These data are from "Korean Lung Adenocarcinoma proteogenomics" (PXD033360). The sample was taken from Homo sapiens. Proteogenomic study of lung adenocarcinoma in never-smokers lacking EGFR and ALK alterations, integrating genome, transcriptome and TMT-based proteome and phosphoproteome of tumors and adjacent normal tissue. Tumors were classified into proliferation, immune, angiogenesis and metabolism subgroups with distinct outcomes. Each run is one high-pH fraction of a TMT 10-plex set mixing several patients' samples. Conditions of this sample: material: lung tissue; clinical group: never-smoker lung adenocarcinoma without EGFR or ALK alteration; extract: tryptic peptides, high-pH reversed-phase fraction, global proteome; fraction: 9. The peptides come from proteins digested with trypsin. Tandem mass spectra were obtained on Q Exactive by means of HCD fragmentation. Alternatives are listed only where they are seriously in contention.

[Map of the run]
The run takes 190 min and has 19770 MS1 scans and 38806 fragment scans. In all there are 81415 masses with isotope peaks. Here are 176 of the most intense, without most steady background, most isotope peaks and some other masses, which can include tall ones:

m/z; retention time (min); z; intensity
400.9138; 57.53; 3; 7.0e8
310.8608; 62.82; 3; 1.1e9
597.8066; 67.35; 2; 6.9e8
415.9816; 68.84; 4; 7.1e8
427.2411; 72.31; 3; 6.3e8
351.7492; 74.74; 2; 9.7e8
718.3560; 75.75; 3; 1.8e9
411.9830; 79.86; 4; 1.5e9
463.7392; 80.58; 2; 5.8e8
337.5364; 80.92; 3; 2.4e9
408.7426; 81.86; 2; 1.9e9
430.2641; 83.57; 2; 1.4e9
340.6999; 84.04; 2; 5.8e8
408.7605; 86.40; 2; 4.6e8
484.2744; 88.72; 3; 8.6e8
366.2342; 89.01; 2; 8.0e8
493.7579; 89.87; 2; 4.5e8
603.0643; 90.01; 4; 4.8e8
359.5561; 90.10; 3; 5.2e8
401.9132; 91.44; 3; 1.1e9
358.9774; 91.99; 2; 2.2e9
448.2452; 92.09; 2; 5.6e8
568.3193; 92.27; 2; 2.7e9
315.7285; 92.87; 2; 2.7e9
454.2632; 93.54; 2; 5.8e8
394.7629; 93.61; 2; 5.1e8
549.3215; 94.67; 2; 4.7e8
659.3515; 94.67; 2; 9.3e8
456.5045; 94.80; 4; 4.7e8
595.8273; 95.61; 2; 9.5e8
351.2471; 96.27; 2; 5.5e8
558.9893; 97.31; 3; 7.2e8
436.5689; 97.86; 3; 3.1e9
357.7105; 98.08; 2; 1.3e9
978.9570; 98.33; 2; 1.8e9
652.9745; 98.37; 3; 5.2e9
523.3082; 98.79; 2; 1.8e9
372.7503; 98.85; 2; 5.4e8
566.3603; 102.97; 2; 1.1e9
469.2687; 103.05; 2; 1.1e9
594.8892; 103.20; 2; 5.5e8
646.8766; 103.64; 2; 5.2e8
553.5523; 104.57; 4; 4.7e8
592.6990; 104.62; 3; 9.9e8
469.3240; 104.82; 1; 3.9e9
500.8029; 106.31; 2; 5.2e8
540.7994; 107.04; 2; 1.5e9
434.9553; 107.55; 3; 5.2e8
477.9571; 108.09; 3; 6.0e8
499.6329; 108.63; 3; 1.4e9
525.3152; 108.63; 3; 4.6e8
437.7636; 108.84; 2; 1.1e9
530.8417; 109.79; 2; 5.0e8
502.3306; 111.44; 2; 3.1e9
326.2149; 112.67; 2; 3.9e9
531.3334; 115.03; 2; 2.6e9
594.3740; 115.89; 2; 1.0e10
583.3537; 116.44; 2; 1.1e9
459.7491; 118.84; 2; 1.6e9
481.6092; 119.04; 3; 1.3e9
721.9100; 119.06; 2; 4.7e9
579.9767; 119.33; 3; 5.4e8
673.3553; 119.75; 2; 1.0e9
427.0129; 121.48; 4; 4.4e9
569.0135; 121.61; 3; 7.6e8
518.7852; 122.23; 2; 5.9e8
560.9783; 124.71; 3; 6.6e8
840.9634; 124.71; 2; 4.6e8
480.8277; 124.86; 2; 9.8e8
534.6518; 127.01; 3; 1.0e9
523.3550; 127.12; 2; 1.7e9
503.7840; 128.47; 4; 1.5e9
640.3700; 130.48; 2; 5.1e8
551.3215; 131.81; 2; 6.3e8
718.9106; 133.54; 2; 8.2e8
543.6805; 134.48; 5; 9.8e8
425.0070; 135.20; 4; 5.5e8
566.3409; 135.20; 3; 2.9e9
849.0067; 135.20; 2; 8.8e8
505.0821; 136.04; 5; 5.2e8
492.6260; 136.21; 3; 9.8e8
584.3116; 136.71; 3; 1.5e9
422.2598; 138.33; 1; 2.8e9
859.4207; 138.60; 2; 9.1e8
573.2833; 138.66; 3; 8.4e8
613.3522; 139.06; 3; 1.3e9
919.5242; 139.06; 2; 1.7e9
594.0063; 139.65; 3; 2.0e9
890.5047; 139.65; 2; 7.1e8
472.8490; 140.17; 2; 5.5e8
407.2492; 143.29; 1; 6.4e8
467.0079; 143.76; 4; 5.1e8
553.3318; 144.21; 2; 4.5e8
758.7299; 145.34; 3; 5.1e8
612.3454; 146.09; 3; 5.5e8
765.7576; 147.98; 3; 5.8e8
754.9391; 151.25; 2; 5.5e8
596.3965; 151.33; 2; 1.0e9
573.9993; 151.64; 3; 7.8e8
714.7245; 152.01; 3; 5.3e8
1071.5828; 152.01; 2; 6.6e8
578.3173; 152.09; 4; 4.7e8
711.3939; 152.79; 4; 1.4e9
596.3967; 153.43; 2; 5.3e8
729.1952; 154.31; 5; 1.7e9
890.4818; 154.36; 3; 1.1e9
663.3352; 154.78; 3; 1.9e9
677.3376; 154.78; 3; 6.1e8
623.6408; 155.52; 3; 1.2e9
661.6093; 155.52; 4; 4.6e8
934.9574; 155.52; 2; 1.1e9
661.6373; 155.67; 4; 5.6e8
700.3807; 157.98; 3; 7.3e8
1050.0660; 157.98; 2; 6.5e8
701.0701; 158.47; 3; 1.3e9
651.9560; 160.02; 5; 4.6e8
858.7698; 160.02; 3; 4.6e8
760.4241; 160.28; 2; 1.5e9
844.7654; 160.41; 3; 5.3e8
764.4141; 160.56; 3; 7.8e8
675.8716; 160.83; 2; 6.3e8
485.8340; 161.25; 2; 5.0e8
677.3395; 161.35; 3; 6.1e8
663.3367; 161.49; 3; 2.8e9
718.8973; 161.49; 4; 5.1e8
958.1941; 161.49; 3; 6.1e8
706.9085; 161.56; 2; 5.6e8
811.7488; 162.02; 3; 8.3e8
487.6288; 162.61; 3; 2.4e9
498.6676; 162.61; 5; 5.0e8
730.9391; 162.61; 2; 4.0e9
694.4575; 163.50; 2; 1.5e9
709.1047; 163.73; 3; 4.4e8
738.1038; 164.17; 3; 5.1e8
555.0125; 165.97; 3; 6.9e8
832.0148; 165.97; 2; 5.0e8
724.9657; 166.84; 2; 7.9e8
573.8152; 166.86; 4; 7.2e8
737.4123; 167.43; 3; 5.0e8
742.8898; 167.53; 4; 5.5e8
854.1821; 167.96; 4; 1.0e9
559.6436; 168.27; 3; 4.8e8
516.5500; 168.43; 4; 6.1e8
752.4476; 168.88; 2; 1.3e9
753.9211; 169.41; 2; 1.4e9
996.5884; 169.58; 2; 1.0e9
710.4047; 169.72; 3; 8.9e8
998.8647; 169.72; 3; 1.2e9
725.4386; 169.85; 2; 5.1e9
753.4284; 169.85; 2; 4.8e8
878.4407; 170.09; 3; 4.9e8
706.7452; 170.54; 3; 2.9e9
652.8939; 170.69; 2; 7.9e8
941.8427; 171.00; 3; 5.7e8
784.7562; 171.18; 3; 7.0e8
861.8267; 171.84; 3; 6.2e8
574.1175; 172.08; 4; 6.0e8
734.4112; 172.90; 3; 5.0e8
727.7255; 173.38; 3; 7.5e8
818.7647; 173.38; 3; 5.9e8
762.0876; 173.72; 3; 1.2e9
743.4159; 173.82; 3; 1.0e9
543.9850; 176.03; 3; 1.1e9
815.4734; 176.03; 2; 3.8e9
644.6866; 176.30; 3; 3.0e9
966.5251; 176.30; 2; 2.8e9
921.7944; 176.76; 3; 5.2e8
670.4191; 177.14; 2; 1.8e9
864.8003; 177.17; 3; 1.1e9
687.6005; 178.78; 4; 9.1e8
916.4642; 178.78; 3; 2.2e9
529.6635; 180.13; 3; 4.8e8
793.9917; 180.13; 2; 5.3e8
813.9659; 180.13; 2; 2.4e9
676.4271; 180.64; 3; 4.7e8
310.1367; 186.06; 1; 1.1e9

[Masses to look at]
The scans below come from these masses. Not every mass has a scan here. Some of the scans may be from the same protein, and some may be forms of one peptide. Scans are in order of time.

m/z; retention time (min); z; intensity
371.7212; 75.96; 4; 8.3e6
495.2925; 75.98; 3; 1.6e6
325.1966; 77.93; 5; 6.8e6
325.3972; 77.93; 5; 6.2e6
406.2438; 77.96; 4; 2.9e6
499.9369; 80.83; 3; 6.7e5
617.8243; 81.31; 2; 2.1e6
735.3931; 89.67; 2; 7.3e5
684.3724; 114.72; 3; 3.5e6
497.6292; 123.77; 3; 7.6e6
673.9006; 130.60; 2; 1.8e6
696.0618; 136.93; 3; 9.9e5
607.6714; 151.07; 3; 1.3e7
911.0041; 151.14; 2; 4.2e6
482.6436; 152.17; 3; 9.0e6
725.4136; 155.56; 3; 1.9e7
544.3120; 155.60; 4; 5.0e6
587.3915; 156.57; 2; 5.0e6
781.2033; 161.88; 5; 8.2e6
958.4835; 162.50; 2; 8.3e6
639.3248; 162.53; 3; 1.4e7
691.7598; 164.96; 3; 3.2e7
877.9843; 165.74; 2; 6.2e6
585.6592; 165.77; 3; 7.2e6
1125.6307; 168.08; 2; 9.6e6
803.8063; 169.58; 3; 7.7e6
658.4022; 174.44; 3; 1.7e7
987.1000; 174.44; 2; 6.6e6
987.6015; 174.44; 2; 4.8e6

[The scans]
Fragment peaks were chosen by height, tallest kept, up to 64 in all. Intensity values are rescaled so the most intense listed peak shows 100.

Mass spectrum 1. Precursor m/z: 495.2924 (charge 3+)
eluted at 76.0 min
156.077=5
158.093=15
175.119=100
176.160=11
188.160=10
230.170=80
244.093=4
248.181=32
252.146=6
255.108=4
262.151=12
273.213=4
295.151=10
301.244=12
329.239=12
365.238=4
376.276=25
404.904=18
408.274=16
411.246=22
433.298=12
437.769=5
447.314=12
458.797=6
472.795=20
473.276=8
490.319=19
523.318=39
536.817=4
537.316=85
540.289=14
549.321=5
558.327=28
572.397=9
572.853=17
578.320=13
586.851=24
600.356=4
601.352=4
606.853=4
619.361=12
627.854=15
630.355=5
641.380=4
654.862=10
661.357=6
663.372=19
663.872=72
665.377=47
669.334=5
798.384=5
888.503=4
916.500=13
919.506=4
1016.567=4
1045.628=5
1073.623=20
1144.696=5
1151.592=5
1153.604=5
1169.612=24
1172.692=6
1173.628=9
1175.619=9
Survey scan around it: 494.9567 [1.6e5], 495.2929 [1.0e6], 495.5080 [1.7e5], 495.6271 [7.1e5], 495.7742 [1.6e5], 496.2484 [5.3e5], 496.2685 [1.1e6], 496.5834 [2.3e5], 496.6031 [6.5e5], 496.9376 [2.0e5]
Match: [+229.1629]-VK[+229.1629]EEEVHR
Posterior probability: 0.99
Fragment assignments: 175.119 [y1+]; 537.316 [b5++]; 230.170 [whole tag]; 586.851 [b6++]; 411.246 [y3+]; 472.795 [b4++]; 1073.623 [b5+]; 408.274 [b3++]; 158.093 [y1-NH3+]; 540.289 [y4+]; 578.320 [y7++]; 329.239 [b1+]; 301.244 [a1+]; 295.151 [y2-NH3+]; 1172.692 [b6+]; 669.334 [y5+]; 1144.696 [a6+]; 1045.628 [a5+]

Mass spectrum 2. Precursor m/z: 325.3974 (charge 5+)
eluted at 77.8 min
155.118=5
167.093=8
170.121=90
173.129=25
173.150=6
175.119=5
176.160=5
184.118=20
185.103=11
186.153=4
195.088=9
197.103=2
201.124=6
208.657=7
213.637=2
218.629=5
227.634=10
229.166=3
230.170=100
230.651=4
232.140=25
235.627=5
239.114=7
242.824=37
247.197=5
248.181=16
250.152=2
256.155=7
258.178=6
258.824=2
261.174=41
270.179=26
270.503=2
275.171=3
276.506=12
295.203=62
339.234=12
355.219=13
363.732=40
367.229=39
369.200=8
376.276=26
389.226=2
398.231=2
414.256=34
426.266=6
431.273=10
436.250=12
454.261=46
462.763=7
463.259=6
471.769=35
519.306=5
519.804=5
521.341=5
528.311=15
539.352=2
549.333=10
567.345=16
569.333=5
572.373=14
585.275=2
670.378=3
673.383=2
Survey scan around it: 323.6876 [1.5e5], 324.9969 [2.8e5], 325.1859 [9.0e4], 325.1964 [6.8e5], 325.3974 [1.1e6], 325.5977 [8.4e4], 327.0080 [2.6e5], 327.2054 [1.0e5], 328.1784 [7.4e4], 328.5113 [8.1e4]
Match: [+229.1629]-HSILDTHGRK[+229.1629] at M+1
Posterior probability: 0.99
Fragment assignments: 230.170 [whole tag]; 295.203 [y3++]; 454.261 [b2+]; 363.732 [y4++]; 367.229 [b1+]; 242.824 [y4+++]; 471.769 [y6++]; 414.256 [y5++]; 376.276 [y1+]; 173.129 [SI-CO internal]; 184.118 [b1++]; 567.345 [b3+]; 528.311 [y7++]; 572.373 [y3-NH3+]; 355.219 [y4-NH3++]; 339.234 [a1+]; 276.506 [y5+++]; 436.250 [b2-H2O+]; 549.333 [b3-H2O+]; 227.634 [b2++]; 195.088 [HG internal]; 167.093 [HG-CO internal]; 462.763 [y6-H2O++]; 239.114 [TH internal]; 463.259 [y6-NH3++]; 426.266 [a2+]; 201.124 [SI internal]; 258.178 [y2-NH3++]; 519.804 [y7-NH3++]; 519.306 [y7-H2O++]; 218.629 [b2-H2O++]; 275.171 [b3-H2O++]; 398.231 [b5++]; 389.226 [b5-H2O++]; 539.352 [a3+]

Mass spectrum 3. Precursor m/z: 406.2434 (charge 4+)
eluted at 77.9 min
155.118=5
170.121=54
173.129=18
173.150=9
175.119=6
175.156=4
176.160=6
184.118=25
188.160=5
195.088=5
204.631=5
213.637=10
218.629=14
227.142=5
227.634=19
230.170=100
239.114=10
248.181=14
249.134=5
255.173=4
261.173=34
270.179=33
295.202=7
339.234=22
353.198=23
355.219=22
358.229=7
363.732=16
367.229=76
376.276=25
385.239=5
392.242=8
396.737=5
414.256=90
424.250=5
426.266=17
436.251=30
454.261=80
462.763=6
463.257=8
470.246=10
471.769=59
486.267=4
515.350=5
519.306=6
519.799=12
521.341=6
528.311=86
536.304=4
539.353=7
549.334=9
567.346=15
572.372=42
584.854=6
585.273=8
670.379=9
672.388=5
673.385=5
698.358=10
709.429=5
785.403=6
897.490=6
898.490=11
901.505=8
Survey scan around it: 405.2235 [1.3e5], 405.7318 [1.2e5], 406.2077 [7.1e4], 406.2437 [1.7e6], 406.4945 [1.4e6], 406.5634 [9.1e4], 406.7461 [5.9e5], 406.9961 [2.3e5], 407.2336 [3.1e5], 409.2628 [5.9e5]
Match: [+229.1629]-HSILDTHGRK[+229.1629]
Posterior probability: 0.99
Fragment assignments: 230.170 [whole tag]; 414.256 [y5++]; 528.311 [y7++]; 454.261 [b2+]; 367.229 [b1+]; 471.769 [y6++]; 572.372 [y3-NH3+]; 436.251 [b2-H2O+]; 376.276 [y1+]; 184.118 [b1++]; 339.234 [a1+]; 355.219 [y4-NH3++]; 227.634 [b2++]; 426.266 [a2+]; 363.732 [y4++]; 567.346 [b3+]; 218.629 [b2-H2O++]; 519.799 [y7-NH3++]; 239.114 [TH internal]; 549.334 [b3-H2O+]; 463.257 [y6-NH3++]; 539.353 [a3+]; 295.202 [y3++]; 584.854 [y8++]; 519.306 [y7-H2O++]; 462.763 [y6-H2O++]; 195.088 [HG internal]; 709.429 [y4-NH3+]; 515.350 [y2-NH3+]

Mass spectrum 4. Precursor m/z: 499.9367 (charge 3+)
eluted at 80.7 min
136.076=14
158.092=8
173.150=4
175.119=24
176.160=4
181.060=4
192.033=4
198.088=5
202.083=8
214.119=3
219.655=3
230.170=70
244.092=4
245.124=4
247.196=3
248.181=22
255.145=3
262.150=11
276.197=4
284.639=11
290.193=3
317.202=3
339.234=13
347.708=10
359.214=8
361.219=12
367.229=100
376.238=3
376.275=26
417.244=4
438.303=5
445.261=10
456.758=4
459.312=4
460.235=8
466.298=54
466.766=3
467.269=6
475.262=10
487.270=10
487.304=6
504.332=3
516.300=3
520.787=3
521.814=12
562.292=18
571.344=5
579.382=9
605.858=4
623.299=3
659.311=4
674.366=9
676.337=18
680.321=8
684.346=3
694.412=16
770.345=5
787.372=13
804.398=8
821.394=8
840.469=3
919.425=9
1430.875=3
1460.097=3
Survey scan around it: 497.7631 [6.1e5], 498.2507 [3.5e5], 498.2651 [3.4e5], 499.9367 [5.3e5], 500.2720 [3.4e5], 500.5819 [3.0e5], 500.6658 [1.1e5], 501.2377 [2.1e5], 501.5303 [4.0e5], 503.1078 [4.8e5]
Match: unidentified

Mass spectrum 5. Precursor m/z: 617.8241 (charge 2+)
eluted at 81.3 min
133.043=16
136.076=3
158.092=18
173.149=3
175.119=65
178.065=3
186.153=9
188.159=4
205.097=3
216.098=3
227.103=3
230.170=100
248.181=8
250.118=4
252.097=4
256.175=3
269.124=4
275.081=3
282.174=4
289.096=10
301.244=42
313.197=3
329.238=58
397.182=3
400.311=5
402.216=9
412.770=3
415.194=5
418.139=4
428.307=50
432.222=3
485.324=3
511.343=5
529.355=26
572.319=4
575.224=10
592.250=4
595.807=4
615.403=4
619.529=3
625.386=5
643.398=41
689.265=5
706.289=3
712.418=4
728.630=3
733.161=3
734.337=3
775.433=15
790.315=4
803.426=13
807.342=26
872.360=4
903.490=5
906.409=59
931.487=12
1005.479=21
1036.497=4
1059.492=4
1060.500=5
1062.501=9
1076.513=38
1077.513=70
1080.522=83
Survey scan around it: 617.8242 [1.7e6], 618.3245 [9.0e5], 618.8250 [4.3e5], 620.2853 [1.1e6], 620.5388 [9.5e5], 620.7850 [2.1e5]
Match: [+229.1629]-VVTNC[+57.0215]QER
Posterior probability: 0.99
Fragment assignments: 230.170 [whole tag]; 175.119 [y1+]; 906.409 [y7+]; 329.238 [b1+]; 428.307 [b2+]; 301.244 [a1+]; 643.398 [b4+]; 807.342 [y6+]; 529.355 [b3+]; 158.092 [y1-NH3+]; 133.043 [C(cam) immonium]; 775.433 [a5+]; 803.426 [b5+]; 931.487 [b6+]; 289.096 [C[+57.0215]Q internal]; 575.224 [y4-NH3+]; 400.311 [a2+]; 689.265 [y5-NH3+]; 625.386 [b4-H2O+]; 415.194 [y3-NH3+]; 511.343 [b3-H2O+]; 903.490 [a6+]; 418.139 [C[+57.0215]QE internal]; 592.250 [y4+]; 790.315 [y6-NH3+]; 615.403 [a4+]; 432.222 [y3+]; 706.289 [y5+]; 275.081 [NC[+57.0215] internal]; 216.098 [TN internal]

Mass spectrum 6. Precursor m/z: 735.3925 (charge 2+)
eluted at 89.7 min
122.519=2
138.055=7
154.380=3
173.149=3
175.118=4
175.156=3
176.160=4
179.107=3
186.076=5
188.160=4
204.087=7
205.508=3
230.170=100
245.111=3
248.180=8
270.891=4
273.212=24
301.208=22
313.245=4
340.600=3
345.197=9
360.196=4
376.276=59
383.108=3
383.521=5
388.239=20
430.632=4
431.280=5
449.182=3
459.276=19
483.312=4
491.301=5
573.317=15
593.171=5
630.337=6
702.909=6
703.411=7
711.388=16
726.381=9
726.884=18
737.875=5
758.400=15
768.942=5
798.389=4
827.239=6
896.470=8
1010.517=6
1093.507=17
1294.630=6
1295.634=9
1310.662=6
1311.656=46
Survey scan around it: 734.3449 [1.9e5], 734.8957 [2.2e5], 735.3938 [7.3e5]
Match: [+229.1629]-ASANGQGYDK[+229.1629] at M+1
Posterior probability: 0.99
Fragment assignments: 230.170 [whole tag]; 376.276 [y1+]; 273.212 [a1+]; 301.208 [b1+]; 388.239 [b2+]; 459.276 [b3+]; 726.884 [p-NH3++ isotope]; 1093.507 [b9+]; 711.388 [y4+]; 573.317 [b4+]; 758.400 [b6+]; 726.381 [p-NH3++]; 896.470 [y6+]; 630.337 [b5+]; 1010.517 [y7+]; 431.280 [a3+]; 491.301 [y2+]; 798.389 [b7-NH3+]

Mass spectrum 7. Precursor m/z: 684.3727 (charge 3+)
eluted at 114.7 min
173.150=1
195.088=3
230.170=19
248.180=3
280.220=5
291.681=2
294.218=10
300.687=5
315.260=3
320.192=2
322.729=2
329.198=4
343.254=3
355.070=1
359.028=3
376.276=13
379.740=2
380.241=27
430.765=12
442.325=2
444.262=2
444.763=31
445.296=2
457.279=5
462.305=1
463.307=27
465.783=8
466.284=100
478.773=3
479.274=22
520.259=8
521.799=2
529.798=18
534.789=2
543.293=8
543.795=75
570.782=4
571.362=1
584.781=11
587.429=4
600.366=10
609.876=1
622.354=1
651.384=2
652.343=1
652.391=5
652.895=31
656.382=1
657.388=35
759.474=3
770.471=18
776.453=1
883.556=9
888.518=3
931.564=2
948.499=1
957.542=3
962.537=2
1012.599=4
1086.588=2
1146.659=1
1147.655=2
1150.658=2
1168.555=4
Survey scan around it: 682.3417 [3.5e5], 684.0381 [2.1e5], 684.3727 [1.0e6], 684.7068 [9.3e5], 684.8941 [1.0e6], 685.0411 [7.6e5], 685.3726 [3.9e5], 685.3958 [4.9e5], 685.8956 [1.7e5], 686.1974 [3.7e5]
Match: [+229.1629]-K[+229.1629]GDEC[+47.9847]ELLGHSK[+229.1629]
Posterior probability: 0.90
Fragment assignments: 657.388 [y4+]; 444.763 [b4++]; 380.241 [b3++]; 463.307 [y2+]; 230.170 [whole tag]; 770.471 [y5+]; 376.276 [y1+]; 584.781 [b6++]; 600.366 [y3+]; 294.218 [b1++]; 883.556 [y6+]; 520.259 [b5++]; 300.687 [y3++]; 1012.599 [y7+]; 1168.555 [b6+]; 587.429 [b1+]; 329.198 [y4++]; 759.474 [b3+]; 888.518 [b4+]; 322.729 [b2++]; 291.681 [y3-H2O++]; 320.192 [y4-H2O++]; 445.296 [y2-H2O+]

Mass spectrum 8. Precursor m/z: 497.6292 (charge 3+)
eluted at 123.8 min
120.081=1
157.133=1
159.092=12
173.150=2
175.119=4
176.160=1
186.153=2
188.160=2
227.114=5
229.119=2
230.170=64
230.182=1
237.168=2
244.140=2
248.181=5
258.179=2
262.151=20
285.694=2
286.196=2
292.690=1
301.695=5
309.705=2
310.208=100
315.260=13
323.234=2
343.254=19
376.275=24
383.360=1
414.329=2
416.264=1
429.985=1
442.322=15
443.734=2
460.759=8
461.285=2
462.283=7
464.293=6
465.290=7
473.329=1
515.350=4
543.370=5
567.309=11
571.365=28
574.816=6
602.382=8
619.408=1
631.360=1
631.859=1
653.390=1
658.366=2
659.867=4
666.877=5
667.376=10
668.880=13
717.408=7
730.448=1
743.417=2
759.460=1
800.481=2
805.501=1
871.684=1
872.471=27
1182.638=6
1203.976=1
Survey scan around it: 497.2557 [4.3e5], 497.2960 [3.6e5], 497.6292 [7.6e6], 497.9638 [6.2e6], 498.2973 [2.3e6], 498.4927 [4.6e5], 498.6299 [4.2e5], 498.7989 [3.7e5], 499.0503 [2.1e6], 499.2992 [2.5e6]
Match: [+229.1629]-IVEWDSRK[+229.1629]
Posterior probability: 0.85
Fragment assignments: 310.208 [y3++]; 230.170 [whole tag]; 571.365 [b3+]; 872.471 [b5+]; 376.275 [y1+]; 343.254 [b1+]; 442.322 [b2+]; 315.260 [a1+]; 159.092 [W immonium]; 602.382 [y3-NH3+]; 460.759 [y5++]; 717.408 [y4-NH3+]; 574.816 [y7++]; 301.695 [y3-NH3++]; 543.370 [a3+]; 515.350 [y2-NH3+]; 244.140 [SR internal]; 229.119 [VE internal]; 414.329 [a2+]; 258.179 [y2-NH3++]; 619.408 [y3+]

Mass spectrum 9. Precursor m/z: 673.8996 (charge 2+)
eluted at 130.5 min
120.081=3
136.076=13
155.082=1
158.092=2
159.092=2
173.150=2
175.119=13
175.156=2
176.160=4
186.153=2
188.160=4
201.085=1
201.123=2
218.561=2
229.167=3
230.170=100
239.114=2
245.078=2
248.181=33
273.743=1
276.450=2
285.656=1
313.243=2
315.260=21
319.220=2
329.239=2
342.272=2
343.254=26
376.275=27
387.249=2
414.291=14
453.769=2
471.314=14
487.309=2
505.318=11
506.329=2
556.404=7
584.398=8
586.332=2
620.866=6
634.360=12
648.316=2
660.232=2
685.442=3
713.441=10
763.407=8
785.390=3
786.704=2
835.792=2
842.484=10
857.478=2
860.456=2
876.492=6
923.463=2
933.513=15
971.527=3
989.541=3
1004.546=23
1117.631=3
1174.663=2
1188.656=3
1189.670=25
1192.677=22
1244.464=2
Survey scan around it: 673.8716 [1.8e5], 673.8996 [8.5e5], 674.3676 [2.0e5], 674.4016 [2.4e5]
Match: [+229.1629]-IAGLEEEK[+229.1629]
Posterior probability: 0.99
Fragment assignments: 230.170 [whole tag]; 376.275 [y1+]; 343.254 [b1+]; 1004.546 [y7+]; 315.260 [a1+]; 933.513 [y6+]; 414.291 [b2+]; 471.314 [b3+]; 634.360 [y3+]; 505.318 [y2+]; 842.484 [b6+]; 713.441 [b5+]; 763.407 [y4+]; 584.398 [b4+]; 556.404 [a4+]; 876.492 [y5+]; 685.442 [a5+]; 971.527 [b7+]; 487.309 [y2-H2O+]

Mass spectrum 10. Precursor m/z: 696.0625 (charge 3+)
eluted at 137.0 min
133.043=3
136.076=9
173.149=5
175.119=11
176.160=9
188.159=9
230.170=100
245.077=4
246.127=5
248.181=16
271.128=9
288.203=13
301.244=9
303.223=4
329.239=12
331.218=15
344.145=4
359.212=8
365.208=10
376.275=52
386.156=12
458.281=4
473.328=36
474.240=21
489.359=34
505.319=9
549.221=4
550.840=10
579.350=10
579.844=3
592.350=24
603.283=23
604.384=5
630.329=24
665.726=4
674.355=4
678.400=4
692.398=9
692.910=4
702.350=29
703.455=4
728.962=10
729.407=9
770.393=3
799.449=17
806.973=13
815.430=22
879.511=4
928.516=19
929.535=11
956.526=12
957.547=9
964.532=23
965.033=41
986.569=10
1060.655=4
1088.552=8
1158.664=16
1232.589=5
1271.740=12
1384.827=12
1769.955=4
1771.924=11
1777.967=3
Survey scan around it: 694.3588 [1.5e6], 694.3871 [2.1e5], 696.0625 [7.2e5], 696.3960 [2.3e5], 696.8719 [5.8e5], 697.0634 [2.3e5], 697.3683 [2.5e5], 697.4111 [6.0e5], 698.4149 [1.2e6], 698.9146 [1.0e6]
Match: [+229.1629]-EDEVLIC[+57.0215]IQQRPK[+229.1629]
Posterior probability: 0.99
Fragment assignments: 230.170 [whole tag]; 376.275 [y1+]; 473.328 [y2+]; 702.350 [b4+]; 603.283 [b3+]; 815.430 [b5+]; 474.240 [b2+]; 928.516 [b6+]; 1158.664 [y7+]; 331.218 [a1+]; 806.973 [y11++]; 1271.740 [y8+]; 1384.827 [y9+]; 359.212 [b1+]; 1088.552 [b7+]; 674.355 [a4+]; 344.145 [DEV internal]; 133.043 [C(cam) immonium]

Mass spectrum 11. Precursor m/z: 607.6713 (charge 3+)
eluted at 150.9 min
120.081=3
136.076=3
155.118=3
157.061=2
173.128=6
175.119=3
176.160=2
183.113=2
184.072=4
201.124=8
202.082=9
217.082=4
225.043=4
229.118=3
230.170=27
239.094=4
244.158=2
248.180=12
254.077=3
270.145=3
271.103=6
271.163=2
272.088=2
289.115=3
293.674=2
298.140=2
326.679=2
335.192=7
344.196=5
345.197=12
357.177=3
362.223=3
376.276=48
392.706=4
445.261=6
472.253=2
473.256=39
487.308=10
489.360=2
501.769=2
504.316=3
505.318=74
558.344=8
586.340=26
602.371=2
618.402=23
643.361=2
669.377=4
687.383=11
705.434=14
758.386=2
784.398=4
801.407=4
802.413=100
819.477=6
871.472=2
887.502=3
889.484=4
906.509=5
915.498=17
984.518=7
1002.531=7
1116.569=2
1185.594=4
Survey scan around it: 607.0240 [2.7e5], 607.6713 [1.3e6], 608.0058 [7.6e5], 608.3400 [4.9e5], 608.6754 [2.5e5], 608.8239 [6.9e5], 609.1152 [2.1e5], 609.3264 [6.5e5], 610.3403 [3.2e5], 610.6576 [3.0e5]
Match: [+229.1629]-DQLTDLSNSLEK[+229.1629]
Posterior probability: 0.99
Fragment assignments: 802.413 [b5+]; 505.318 [y2+]; 376.276 [y1+]; 473.256 [b2+]; 230.170 [whole tag]; 586.340 [b3+]; 618.402 [y3+]; 915.498 [b6+]; 705.434 [y4+]; 345.197 [b1+]; 687.383 [b4+]; 487.308 [y2-H2O+]; 202.082 [SN internal]; 558.344 [a3+]; 201.124 [LS internal]; 1002.531 [b7+]; 984.518 [b7-H2O+]; 819.477 [y5+]; 173.128 [LS-CO internal]; 271.103 [SNS-H2O internal]; 445.261 [a2+]; 906.509 [y6+]; 669.377 [b4-H2O+]; 217.082 [TD internal]; 784.398 [b5-H2O+]; 889.484 [y6-NH3+]; 184.072 [SN-H2O internal]; 1185.594 [b9-H2O+]; 289.115 [SNS internal]; 887.502 [a6+]; 229.118 [DL internal]; 183.113 [LS-H2O internal]; 1116.569 [b8+]; 244.158 [y2-H2O++]

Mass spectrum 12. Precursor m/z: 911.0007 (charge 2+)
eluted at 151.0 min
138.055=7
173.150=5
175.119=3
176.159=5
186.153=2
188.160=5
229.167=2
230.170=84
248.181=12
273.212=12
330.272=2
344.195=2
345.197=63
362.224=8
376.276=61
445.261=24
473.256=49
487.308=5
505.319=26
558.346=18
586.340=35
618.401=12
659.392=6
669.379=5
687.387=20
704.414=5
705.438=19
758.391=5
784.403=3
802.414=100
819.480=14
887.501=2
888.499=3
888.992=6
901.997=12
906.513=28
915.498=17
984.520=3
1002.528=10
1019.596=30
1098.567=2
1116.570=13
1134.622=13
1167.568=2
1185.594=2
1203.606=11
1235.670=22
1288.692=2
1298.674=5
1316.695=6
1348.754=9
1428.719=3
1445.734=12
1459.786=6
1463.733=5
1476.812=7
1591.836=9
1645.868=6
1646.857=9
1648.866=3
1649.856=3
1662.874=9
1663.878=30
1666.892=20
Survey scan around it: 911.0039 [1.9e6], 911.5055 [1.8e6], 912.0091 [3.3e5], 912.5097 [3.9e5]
The same neutral mass as scan 11, in a different charge state and at about the same time. The peaks in common include that scan's b7+, b8+, y1+, y2+, y3+, y4+, y5+ and y6+.
Match: [+229.1629]-DQLTDLSNSLEK[+229.1629]
Posterior probability: 0.99
Fragment assignments: 802.414 [b5+]; 230.170 [whole tag]; 345.197 [b1+]; 376.276 [y1+]; 473.256 [b2+]; 586.340 [b3+]; 1019.596 [y7+]; 906.513 [y6+]; 505.319 [y2+]; 445.261 [a2+]; 1235.670 [y9+]; 687.387 [b4+]; 705.438 [y4+]; 558.346 [a3+]; 915.498 [b6+]; 819.480 [y5+]; 1134.622 [y8+]; 1116.570 [b8+]; 901.997 [p-H2O++]; 1445.734 [b11+]; 618.401 [y3+]; 1203.606 [b9+]; 1002.528 [b7+]; 1348.754 [y10+]; 1476.812 [y11+]; 1459.786 [y11-NH3+]; 1316.695 [b10+]; 659.392 [a4+]; 487.308 [y2-H2O+]; 669.379 [b4-H2O+]; 1298.674 [b10-H2O+]; 984.520 [b7-H2O+]; 784.403 [b5-H2O+]; 1428.719 [b11-NH3+]; 888.499 [y6-H2O+]; 1185.594 [b9-H2O+]; 1098.567 [b8-H2O+]; 887.501 [a6+]; 1288.692 [a10+]

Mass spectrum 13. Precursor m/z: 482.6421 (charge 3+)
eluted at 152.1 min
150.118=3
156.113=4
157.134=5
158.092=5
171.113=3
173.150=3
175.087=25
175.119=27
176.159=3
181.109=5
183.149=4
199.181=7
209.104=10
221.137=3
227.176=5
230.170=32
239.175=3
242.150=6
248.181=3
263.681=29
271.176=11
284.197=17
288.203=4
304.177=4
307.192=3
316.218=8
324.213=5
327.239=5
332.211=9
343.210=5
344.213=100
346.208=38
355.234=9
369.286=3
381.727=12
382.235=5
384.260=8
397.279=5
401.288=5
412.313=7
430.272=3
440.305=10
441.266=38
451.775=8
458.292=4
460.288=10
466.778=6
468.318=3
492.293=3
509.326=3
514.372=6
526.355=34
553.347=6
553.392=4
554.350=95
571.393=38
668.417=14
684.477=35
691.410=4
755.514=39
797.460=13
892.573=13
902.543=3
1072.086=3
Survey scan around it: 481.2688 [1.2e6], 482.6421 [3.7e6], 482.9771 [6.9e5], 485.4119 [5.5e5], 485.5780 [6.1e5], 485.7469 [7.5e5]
Match: [+229.1629]-NPIHAIGLLIR
Posterior probability: 0.99
Fragment assignments: 344.213 [b1+]; 554.350 [b3+]; 755.514 [y7+]; 346.208 [b4++]; 571.393 [y5+]; 441.266 [b2+]; 684.477 [y6+]; 526.355 [a3+]; 230.170 [whole tag]; 175.119 [y1+]; 284.197 [IGL internal]; 892.573 [y8+]; 381.727 [b5++]; 271.176 [y2-NH3+]; 209.104 [HA internal]; 355.234 [AIGL internal]; 316.218 [a1+]; 384.260 [y3-NH3+]; 199.181 [LL-CO internal]; 242.150 [AIG internal]; 466.778 [b7++]; 514.372 [y4+]; 158.092 [y1-NH3+]; 397.279 [IGLL internal]; 227.176 [LL internal]; 181.109 [HA-CO internal]; 401.288 [y3+]; 288.203 [y2+]; 691.410 [b4+]; 171.113 [IG internal]

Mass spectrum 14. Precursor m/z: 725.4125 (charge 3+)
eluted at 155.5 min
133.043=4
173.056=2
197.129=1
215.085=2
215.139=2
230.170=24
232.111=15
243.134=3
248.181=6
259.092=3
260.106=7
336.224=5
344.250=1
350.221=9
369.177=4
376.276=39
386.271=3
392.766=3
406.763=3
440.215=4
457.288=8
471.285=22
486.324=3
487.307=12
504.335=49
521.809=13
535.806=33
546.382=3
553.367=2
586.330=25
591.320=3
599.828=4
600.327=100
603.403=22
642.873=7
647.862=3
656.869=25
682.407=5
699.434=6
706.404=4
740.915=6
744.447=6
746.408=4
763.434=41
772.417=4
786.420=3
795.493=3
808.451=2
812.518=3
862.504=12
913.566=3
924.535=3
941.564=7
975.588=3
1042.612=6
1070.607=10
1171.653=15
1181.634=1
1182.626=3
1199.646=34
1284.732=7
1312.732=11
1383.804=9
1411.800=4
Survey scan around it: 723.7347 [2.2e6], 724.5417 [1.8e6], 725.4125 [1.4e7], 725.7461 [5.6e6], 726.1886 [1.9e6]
Match: [+229.1629]-RIAELEEELVC[+57.0215]VQK[+229.1629]
Posterior probability: 0.99
Fragment assignments: 600.327 [b8++]; 504.335 [y2+]; 763.434 [y4+]; 376.276 [y1+]; 1199.646 [b8+]; 535.806 [b7++]; 656.869 [b9++]; 230.170 [whole tag]; 471.285 [b6++]; 603.403 [y3+]; 1171.653 [a8+]; 232.111 [VC[+57.0215]-CO internal]; 487.307 [y2-NH3+]; 862.504 [y5+]; 1312.732 [b9+]; 1070.607 [b7+]; 1383.804 [a10+]; 350.221 [b4++]; 1284.732 [a9+]; 941.564 [b6+]; 260.106 [VC[+57.0215] internal]; 699.434 [b4+]; 1042.612 [a7+]; 682.407 [b4-NH3+]; 133.043 [C(cam) immonium]; 706.404 [b10++]; 1411.800 [b10+]; 746.408 [y4-NH3+]; 486.324 [y2-H2O+]; 647.862 [b9-H2O++]; 975.588 [y6+]; 924.535 [b6-NH3+]; 259.092 [EE internal]; 243.134 [EL internal]; 812.518 [b5+]; 795.493 [b5-NH3+]; 591.320 [b8-H2O++]; 913.566 [a6+]; 1182.626 [b8-NH3+]; 386.271 [b1+]; 786.420 [b11++]; 406.763 [b5++]; 553.367 [b3-NH3+]; 215.139 [EL-CO internal]; 1181.634 [b8-H2O+]

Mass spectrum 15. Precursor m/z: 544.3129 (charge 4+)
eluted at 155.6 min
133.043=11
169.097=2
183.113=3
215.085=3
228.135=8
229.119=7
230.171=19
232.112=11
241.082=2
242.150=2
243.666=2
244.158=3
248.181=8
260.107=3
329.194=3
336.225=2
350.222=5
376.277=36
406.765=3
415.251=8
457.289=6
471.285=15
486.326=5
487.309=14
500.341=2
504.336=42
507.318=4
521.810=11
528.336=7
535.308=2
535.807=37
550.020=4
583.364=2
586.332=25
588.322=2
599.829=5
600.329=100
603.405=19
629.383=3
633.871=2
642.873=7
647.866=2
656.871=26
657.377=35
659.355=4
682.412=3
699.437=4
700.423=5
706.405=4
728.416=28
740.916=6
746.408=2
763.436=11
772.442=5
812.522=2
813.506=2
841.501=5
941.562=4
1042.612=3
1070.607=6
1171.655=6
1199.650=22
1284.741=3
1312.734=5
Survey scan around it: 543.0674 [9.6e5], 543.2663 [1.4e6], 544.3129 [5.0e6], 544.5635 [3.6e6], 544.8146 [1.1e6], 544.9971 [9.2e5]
The same neutral mass as scan 14, in a different charge state and at about the same time. The peaks in common include scan 14's b8++, b9+, b9++, b10++, y1+, y2+, y3+ and y4+.
Match: [+229.1629]-RIAELEEELVC[+57.0215]VQK[+229.1629]
Posterior probability: 0.99
Fragment assignments: 600.329 [b8++]; 504.336 [y2+]; 535.807 [b7++]; 376.277 [y1+]; 657.377 [b9++ isotope]; 656.871 [b9++]; 1199.650 [b8+]; 603.405 [y3+]; 230.171 [whole tag]; 471.285 [b6++]; 487.309 [y2-NH3+]; 763.436 [y4+]; 232.112 [VC[+57.0215]-CO internal]; 133.043 [C(cam) immonium]; 228.135 [VQ internal]; 1171.655 [a8+]; 1070.607 [b7+]; 350.222 [b4++]; 486.326 [y2-H2O+]; 1312.734 [b9+]; 699.437 [b4+]; 941.562 [b6+]; 706.405 [b10++]; 244.158 [y2-NH3++]; 1284.741 [a9+]; 682.412 [b4-NH3+]; 1042.612 [a7+]; 406.765 [b5++]; 260.107 [VC[+57.0215] internal]; 647.866 [b9-H2O++]; 746.408 [y4-NH3+]; 812.522 [b5+]

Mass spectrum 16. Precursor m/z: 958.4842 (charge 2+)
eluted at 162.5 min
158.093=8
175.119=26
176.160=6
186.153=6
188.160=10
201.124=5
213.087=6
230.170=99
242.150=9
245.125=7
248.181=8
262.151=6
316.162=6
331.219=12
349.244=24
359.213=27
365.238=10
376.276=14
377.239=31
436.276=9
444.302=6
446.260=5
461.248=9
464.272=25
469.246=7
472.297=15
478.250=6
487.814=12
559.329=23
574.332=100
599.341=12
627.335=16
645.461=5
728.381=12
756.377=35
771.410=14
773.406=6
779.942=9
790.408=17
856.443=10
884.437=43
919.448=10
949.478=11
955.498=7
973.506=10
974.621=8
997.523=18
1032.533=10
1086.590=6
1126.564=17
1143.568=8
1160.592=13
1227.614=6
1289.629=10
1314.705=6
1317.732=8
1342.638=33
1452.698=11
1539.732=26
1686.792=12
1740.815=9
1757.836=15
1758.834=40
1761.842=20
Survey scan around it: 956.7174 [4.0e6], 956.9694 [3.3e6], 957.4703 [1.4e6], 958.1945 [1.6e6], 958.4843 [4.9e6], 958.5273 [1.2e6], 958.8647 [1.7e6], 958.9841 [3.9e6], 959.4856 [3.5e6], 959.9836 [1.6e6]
Match: [+229.1629]-FSYEQLETDLQASR
Posterior probability: 0.99
Fragment assignments: 574.332 [y5+]; 230.170 [whole tag]; 884.437 [b5+]; 756.377 [b4+]; 1342.638 [b9+]; 377.239 [b1+]; 175.119 [y1+]; 1539.732 [y13+]; 464.272 [b2+]; 349.244 [a1+]; 997.523 [b6+]; 790.408 [y7+]; 1126.564 [b7+]; 627.335 [b3+]; 1160.592 [y10+]; 599.341 [a3+]; 728.381 [a4+]; 949.478 [p-H2O++]; 1452.698 [y12+]; 856.443 [a5+]; 919.448 [y8+]; 1032.533 [y9+]; 1289.629 [y11+]; 242.150 [QL internal]; 436.276 [a2+]; 461.248 [y4+]; 1143.568 [y10-NH3+]; 158.093 [y1-NH3+]; 245.125 [y2-NH3+]; 262.151 [y2+]; 316.162 [y3-NH3+]; 1227.614 [b8+]; 446.260 [b2-H2O+]

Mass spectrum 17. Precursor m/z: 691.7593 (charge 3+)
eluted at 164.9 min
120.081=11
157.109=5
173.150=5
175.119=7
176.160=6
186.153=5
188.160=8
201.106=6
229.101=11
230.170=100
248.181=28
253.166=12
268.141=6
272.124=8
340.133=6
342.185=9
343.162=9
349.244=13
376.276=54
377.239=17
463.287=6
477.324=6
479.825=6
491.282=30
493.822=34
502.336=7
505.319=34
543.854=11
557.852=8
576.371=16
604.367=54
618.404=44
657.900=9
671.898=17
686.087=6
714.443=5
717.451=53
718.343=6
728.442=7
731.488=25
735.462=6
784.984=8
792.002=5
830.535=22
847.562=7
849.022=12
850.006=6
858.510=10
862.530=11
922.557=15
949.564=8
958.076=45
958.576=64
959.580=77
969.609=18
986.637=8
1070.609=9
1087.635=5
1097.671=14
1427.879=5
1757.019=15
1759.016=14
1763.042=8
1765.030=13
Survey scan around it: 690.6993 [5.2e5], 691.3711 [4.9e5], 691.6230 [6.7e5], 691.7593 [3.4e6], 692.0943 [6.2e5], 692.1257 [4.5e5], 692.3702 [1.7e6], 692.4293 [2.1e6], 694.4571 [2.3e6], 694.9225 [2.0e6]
Match: [+229.1629]-FNLILRQPMILEK[+229.1629]
Posterior probability: 0.99
Fragment assignments: 230.170 [whole tag]; 959.580 [y6+]; 604.367 [b3+]; 376.276 [y1+]; 717.451 [b4+]; 618.404 [y3+]; 493.822 [b6++]; 505.319 [y2+]; 491.282 [b2+]; 731.488 [y4+]; 830.535 [b5+]; 969.609 [b6-NH3+]; 377.239 [b1+]; 671.898 [b9++]; 576.371 [a3+]; 1097.671 [b7-NH3+]; 349.244 [a1+]; 849.022 [y12++]; 253.166 [y2++]; 229.101 [PM internal]; 862.530 [y5+]; 120.081 [F immonium]; 342.185 [PMI internal]; 1070.609 [y7-NH3+]; 784.984 [b11++]; 986.637 [b6+]; 557.852 [b7++]; 728.442 [b10++]; 201.106 [PM-CO internal]; 463.287 [a2+]; 686.087 [p-NH3+++]; 735.462 [y10++]; 792.002 [y11++]; 1087.635 [y7+]

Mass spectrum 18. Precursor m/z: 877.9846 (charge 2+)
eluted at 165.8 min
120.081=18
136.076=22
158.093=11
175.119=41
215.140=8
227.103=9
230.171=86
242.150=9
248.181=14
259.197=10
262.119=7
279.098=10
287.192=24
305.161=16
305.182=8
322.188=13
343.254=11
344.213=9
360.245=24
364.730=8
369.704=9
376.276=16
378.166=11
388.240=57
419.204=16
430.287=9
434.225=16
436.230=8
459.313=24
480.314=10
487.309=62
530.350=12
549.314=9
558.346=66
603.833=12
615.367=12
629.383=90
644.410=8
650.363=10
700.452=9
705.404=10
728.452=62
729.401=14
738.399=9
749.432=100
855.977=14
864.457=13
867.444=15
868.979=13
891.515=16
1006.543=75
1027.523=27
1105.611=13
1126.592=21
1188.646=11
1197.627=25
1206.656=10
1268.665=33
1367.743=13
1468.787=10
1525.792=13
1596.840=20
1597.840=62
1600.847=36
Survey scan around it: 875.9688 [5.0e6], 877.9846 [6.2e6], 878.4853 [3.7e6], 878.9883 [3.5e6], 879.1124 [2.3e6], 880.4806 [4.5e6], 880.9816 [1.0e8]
Match: [+229.1629]-GTVAAVYDVTLNFR
Posterior probability: 0.99
Fragment assignments: 749.432 [y6+]; 629.383 [b5+]; 230.171 [whole tag]; 1006.543 [b8+]; 558.346 [b4+]; 728.452 [b6+]; 487.309 [b3+]; 388.240 [b2+]; 175.119 [y1+]; 1268.665 [y11+]; 1027.523 [y8+]; 1197.627 [y10+]; 459.313 [a3+]; 287.192 [b1+]; 360.245 [a2+]; 136.076 [Y immonium]; 1126.592 [y9+]; 120.081 [F immonium]; 891.515 [b7+]; 305.161 [y2-NH3+]; 419.204 [y3-NH3+]; 864.457 [y7+]; 868.979 [p-H2O++]; 1105.611 [b9+]; 1367.743 [y12+]; 322.188 [y2+]; 530.350 [a4+]; 1188.646 [b10-H2O+]; 378.166 [VYD internal]; 158.093 [y1-NH3+]; 1468.787 [y13+]; 259.197 [a1+]; 1206.656 [b10+]; 279.098 [YD internal]; 650.363 [y5+]; 242.150 [VAA internal]; 549.314 [y4+]; 700.452 [a6+]; 215.140 [TL internal]; 436.230 [y3+]; 262.119 [NF internal]

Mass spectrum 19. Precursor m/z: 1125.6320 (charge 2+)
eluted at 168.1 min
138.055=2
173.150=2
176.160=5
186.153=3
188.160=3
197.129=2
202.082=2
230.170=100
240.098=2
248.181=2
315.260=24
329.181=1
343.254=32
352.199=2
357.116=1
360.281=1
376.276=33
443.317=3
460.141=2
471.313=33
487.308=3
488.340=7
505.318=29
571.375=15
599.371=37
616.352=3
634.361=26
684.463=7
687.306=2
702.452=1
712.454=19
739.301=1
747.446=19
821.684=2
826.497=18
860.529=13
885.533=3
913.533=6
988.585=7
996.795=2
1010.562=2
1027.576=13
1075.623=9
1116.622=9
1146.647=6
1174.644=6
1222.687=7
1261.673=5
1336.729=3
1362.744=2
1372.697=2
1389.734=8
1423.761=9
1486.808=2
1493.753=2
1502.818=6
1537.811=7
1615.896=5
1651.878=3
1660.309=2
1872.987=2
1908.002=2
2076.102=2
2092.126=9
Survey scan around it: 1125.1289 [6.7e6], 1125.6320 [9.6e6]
Match: [+229.1629]-IQQLNSNFSQLLEEK[+229.1629] at M+1
Posterior probability: 0.99
Fragment assignments: 230.170 [whole tag]; 599.371 [b3+]; 471.313 [b2+]; 376.276 [y1+]; 343.254 [b1+]; 505.318 [y2+]; 634.361 [y3+]; 315.260 [a1+]; 747.446 [y4+]; 712.454 [b4+]; 826.497 [b5+]; 571.375 [a3+]; 860.529 [y5+]; 1027.576 [b7+]; 1075.623 [y7+]; 1116.622 [p-NH3++]; 1423.761 [y10+]; 1389.734 [b10+]; 1222.687 [y8+]; 684.463 [a4+]; 1537.811 [y11+]; 988.585 [y6+]; 913.533 [b6+]; 1146.647 [a8+]; 1174.644 [b8+]; 1502.818 [b11+]; 1615.896 [b12+]; 1261.673 [b9+]; 1336.729 [y9+]; 443.317 [a2+]; 885.533 [a6+]; 487.308 [y2-H2O+]; 616.352 [y3-H2O+]; 1372.697 [b10-NH3+]; 202.082 [NS internal]; 329.181 [SQL internal]

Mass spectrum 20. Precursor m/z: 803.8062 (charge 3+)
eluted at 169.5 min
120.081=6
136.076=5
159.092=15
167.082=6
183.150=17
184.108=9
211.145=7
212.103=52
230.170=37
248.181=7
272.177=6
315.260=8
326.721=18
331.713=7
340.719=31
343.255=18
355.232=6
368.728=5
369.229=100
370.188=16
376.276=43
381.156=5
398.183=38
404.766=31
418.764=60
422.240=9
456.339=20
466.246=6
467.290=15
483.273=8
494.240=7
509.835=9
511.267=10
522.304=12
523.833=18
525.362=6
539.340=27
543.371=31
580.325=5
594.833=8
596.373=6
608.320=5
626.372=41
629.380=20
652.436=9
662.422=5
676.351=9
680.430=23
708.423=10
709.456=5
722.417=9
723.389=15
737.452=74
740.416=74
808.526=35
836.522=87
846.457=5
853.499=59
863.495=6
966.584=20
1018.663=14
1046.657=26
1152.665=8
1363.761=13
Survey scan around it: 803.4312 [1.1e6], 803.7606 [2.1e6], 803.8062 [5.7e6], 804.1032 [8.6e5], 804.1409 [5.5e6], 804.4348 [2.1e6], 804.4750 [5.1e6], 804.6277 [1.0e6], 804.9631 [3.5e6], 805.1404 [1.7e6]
Match: [+229.1629]-LLSHGVPLPNWLINSYK[+229.1629]
Posterior probability: 0.99
Fragment assignments: 369.229 [b5++]; 836.522 [b6+]; 737.452 [b5+]; 740.416 [y4+]; 418.764 [b6++]; 853.499 [y5+]; 212.103 [PN internal]; 376.276 [y1+]; 626.372 [y3+]; 398.183 [PNW internal]; 230.170 [whole tag]; 808.526 [a6+]; 543.371 [b3+]; 340.719 [b4++]; 539.340 [y2+]; 1046.657 [b8+]; 680.430 [b4+]; 629.380 [b10++]; 456.339 [b2+]; 966.584 [y6+]; 523.833 [b8++]; 343.255 [b1+]; 183.150 [PL-CO internal]; 467.290 [b7++]; 723.389 [y4-NH3+]; 159.092 [W immonium]; 1018.663 [a8+]; 1363.761 [y9+]; 511.267 [LPNW internal]; 184.108 [PN-CO internal]; 722.417 [b11++]; 652.436 [a4+]; 422.240 [PLPN internal]; 1152.665 [y7+]; 315.260 [a1+]; 331.713 [b4-H2O++]; 211.145 [PL internal]; 525.362 [b3-H2O+]; 136.076 [Y immonium]; 608.320 [PLPNW internal]; 662.422 [b4-H2O+]; 709.456 [a5+]

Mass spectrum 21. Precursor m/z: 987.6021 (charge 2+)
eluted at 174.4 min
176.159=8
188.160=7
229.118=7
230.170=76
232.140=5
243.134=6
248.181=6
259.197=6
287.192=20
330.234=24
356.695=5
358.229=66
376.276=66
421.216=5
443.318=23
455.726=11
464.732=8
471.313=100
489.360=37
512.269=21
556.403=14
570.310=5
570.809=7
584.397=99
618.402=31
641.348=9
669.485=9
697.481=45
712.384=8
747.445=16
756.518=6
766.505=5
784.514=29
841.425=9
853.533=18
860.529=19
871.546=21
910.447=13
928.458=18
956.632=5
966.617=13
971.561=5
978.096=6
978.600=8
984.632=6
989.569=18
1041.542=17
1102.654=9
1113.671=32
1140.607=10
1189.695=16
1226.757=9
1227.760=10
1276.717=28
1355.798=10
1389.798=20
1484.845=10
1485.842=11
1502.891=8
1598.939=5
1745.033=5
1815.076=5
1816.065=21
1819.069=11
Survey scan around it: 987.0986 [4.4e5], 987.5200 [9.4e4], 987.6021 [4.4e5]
Match: [+229.1629]-GALLLSSIELEELK[+229.1629] at M+1
Posterior probability: 0.99
Fragment assignments: 471.313 [b3+]; 584.397 [b4+]; 230.170 [whole tag]; 358.229 [b2+]; 376.276 [y1+]; 697.481 [b5+]; 489.360 [y2+]; 1113.671 [b9+]; 618.402 [y3+]; 784.514 [b6+]; 1276.717 [y9+]; 330.234 [a2+]; 443.318 [a3+]; 871.546 [b7+]; 1389.798 [y10+]; 287.192 [b1+]; 860.529 [y5+]; 989.569 [y6+]; 853.533 [b7-H2O+]; 1189.695 [y8+]; 747.445 [y4+]; 556.403 [a4+]; 966.617 [b8-H2O+]; 1485.842 [b12+ isotope]; 1484.845 [b12+]; 1355.798 [b11+]; 1227.760 [b10+ isotope]; 1226.757 [b10+]; 1102.654 [y7+]; 669.485 [a5+]; 978.600 [p-H2O++ isotope]; 1502.891 [y11+]; 984.632 [b8+]; 259.197 [a1+]; 978.096 [p-H2O++]; 756.518 [a6+]; 243.134 [IE internal]; 956.632 [a8+]; 971.561 [y6-H2O+]; 1598.939 [y12-NH3+]; 766.505 [b6-H2O+]

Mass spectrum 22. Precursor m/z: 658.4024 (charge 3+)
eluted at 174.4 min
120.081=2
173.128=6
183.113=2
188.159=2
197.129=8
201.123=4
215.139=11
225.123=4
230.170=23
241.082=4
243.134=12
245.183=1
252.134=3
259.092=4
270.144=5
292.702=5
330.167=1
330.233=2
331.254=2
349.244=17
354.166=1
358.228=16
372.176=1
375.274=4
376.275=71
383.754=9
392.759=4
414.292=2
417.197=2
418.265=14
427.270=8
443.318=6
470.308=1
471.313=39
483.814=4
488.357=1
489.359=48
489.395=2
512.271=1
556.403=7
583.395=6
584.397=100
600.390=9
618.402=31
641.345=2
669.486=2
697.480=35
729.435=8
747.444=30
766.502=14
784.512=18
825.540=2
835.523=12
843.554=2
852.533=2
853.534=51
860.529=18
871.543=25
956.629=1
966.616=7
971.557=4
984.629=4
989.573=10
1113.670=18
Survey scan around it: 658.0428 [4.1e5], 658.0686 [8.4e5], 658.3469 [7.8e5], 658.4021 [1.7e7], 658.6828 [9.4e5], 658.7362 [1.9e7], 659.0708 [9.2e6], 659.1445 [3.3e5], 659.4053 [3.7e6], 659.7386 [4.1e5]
Match: [+229.1629]-GALLLSSIELEELK[+229.1629]
Posterior probability: 0.99
Fragment assignments: 584.397 [b4+]; 376.275 [y1+]; 853.534 [b7-H2O+]; 489.359 [y2+]; 471.313 [b3+]; 697.480 [b5+]; 618.402 [y3+]; 747.444 [y4+]; 871.543 [b7+]; 230.170 [whole tag]; 1113.670 [b9+]; 784.512 [b6+]; 860.529 [y5+]; 358.228 [b2+]; 766.502 [b6-H2O+]; 243.134 [IE internal]; 215.139 [IE-CO internal]; 989.573 [y6+]; 600.390 [y3-H2O+]; 729.435 [y4-H2O+]; 556.403 [a4+]; 966.616 [b8-H2O+]; 173.128 [LS-CO internal]; 443.318 [a3+]; 984.629 [b8+]; 971.557 [y6-H2O+]; 259.092 [EE internal]; 225.123 [IE-H2O internal]; 201.123 [LS internal]; 241.082 [EE-H2O internal]; 843.554 [a7+]; 183.113 [LS-H2O internal]; 417.197 [SSIE internal]; 330.233 [a2+]; 669.486 [a5+]; 245.183 [y2++]; 956.629 [a8+]; 372.176 [ELE internal]; 354.166 [ELE-H2O internal]; 330.167 [SIE internal]

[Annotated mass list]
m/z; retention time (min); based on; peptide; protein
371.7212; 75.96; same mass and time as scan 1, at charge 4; [+229.1629]-VK[+229.1629]EEEVHR; GOLGB1
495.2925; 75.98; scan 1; [+229.1629]-VK[+229.1629]EEEVHR; GOLGB1
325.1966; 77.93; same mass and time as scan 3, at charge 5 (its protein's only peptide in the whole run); [+229.1629]-HSILDTHGRK[+229.1629]; ARPIN (rests on one peptide)
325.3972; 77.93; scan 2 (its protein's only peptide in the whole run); [+229.1629]-HSILDTHGRK[+229.1629] at M+1; ARPIN (rests on one peptide)
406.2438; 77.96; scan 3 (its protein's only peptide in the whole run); [+229.1629]-HSILDTHGRK[+229.1629]; ARPIN (rests on one peptide)
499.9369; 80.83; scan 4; no label; -
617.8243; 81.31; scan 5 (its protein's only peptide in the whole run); [+229.1629]-VVTNC[+57.0215]QER; URI1 (rests on one peptide)
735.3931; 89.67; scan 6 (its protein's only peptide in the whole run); [+229.1629]-ASANGQGYDK[+229.1629] at M+1; SHROOM3 (rests on one peptide)
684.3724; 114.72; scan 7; [+229.1629]-K[+229.1629]GDEC[+47.9847]ELLGHSK[+229.1629]; TUFM
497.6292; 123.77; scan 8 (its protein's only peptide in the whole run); [+229.1629]-IVEWDSRK[+229.1629]; CD48 (rests on one peptide)
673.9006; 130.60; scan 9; [+229.1629]-IAGLEEEK[+229.1629]; GOLGB1
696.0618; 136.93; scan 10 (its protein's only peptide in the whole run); [+229.1629]-EDEVLIC[+57.0215]IQQRPK[+229.1629]; CAPN5 (rests on one peptide)
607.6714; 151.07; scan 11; [+229.1629]-DQLTDLSNSLEK[+229.1629]; GOLGB1
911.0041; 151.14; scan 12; [+229.1629]-DQLTDLSNSLEK[+229.1629]; GOLGB1
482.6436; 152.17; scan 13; [+229.1629]-NPIHAIGLLIR; NUP160
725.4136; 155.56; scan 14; [+229.1629]-RIAELEEELVC[+57.0215]VQK[+229.1629]; GOLGB1
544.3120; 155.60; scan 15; [+229.1629]-RIAELEEELVC[+57.0215]VQK[+229.1629]; GOLGB1
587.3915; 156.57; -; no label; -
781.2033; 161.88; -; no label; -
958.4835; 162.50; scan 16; [+229.1629]-FSYEQLETDLQASR; GOLGB1
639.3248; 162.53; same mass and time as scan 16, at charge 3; [+229.1629]-FSYEQLETDLQASR; GOLGB1
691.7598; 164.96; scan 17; [+229.1629]-FNLILRQPMILEK[+229.1629]; TUFM
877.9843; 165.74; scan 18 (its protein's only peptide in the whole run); [+229.1629]-GTVAAVYDVTLNFR; AGPAT3 (rests on one peptide)
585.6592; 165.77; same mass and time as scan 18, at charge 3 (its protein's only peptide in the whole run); [+229.1629]-GTVAAVYDVTLNFR; AGPAT3 (rests on one peptide)
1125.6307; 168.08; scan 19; [+229.1629]-IQQLNSNFSQLLEEK[+229.1629] at M+1; GOLGB1
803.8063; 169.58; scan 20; [+229.1629]-LLSHGVPLPNWLINSYK[+229.1629]; NUP160
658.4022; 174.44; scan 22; [+229.1629]-GALLLSSIELEELK[+229.1629]; GOLGB1
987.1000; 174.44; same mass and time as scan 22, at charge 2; [+229.1629]-GALLLSSIELEELK[+229.1629]; GOLGB1
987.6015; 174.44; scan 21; [+229.1629]-GALLLSSIELEELK[+229.1629] at M+1; GOLGB1

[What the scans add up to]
- Scans 1, 9, 11, 12, 14, 15, 16, 19, 21 and 22: 7 peptides of Golgin subfamily B member 1 (GOLGB1, Q14789). These scans cover residues 485-498, 1849-1856, 2319-2330, 2354-2367, 2636-2643, 2654-2667 and 3048-3062 of its 3259 residues.
- Scans 7 and 17: 2 peptides of Elongation factor Tu, mitochondrial (TUFM, P49411). These scans cover residues 289-300 and 409-421 of its 455 residues.
- Scans 13 and 20: 2 peptides of Nuclear pore complex protein Nup160 (NUP160, Q12769). These scans cover residues 667-677 and 1314-1330 of its 1436 residues.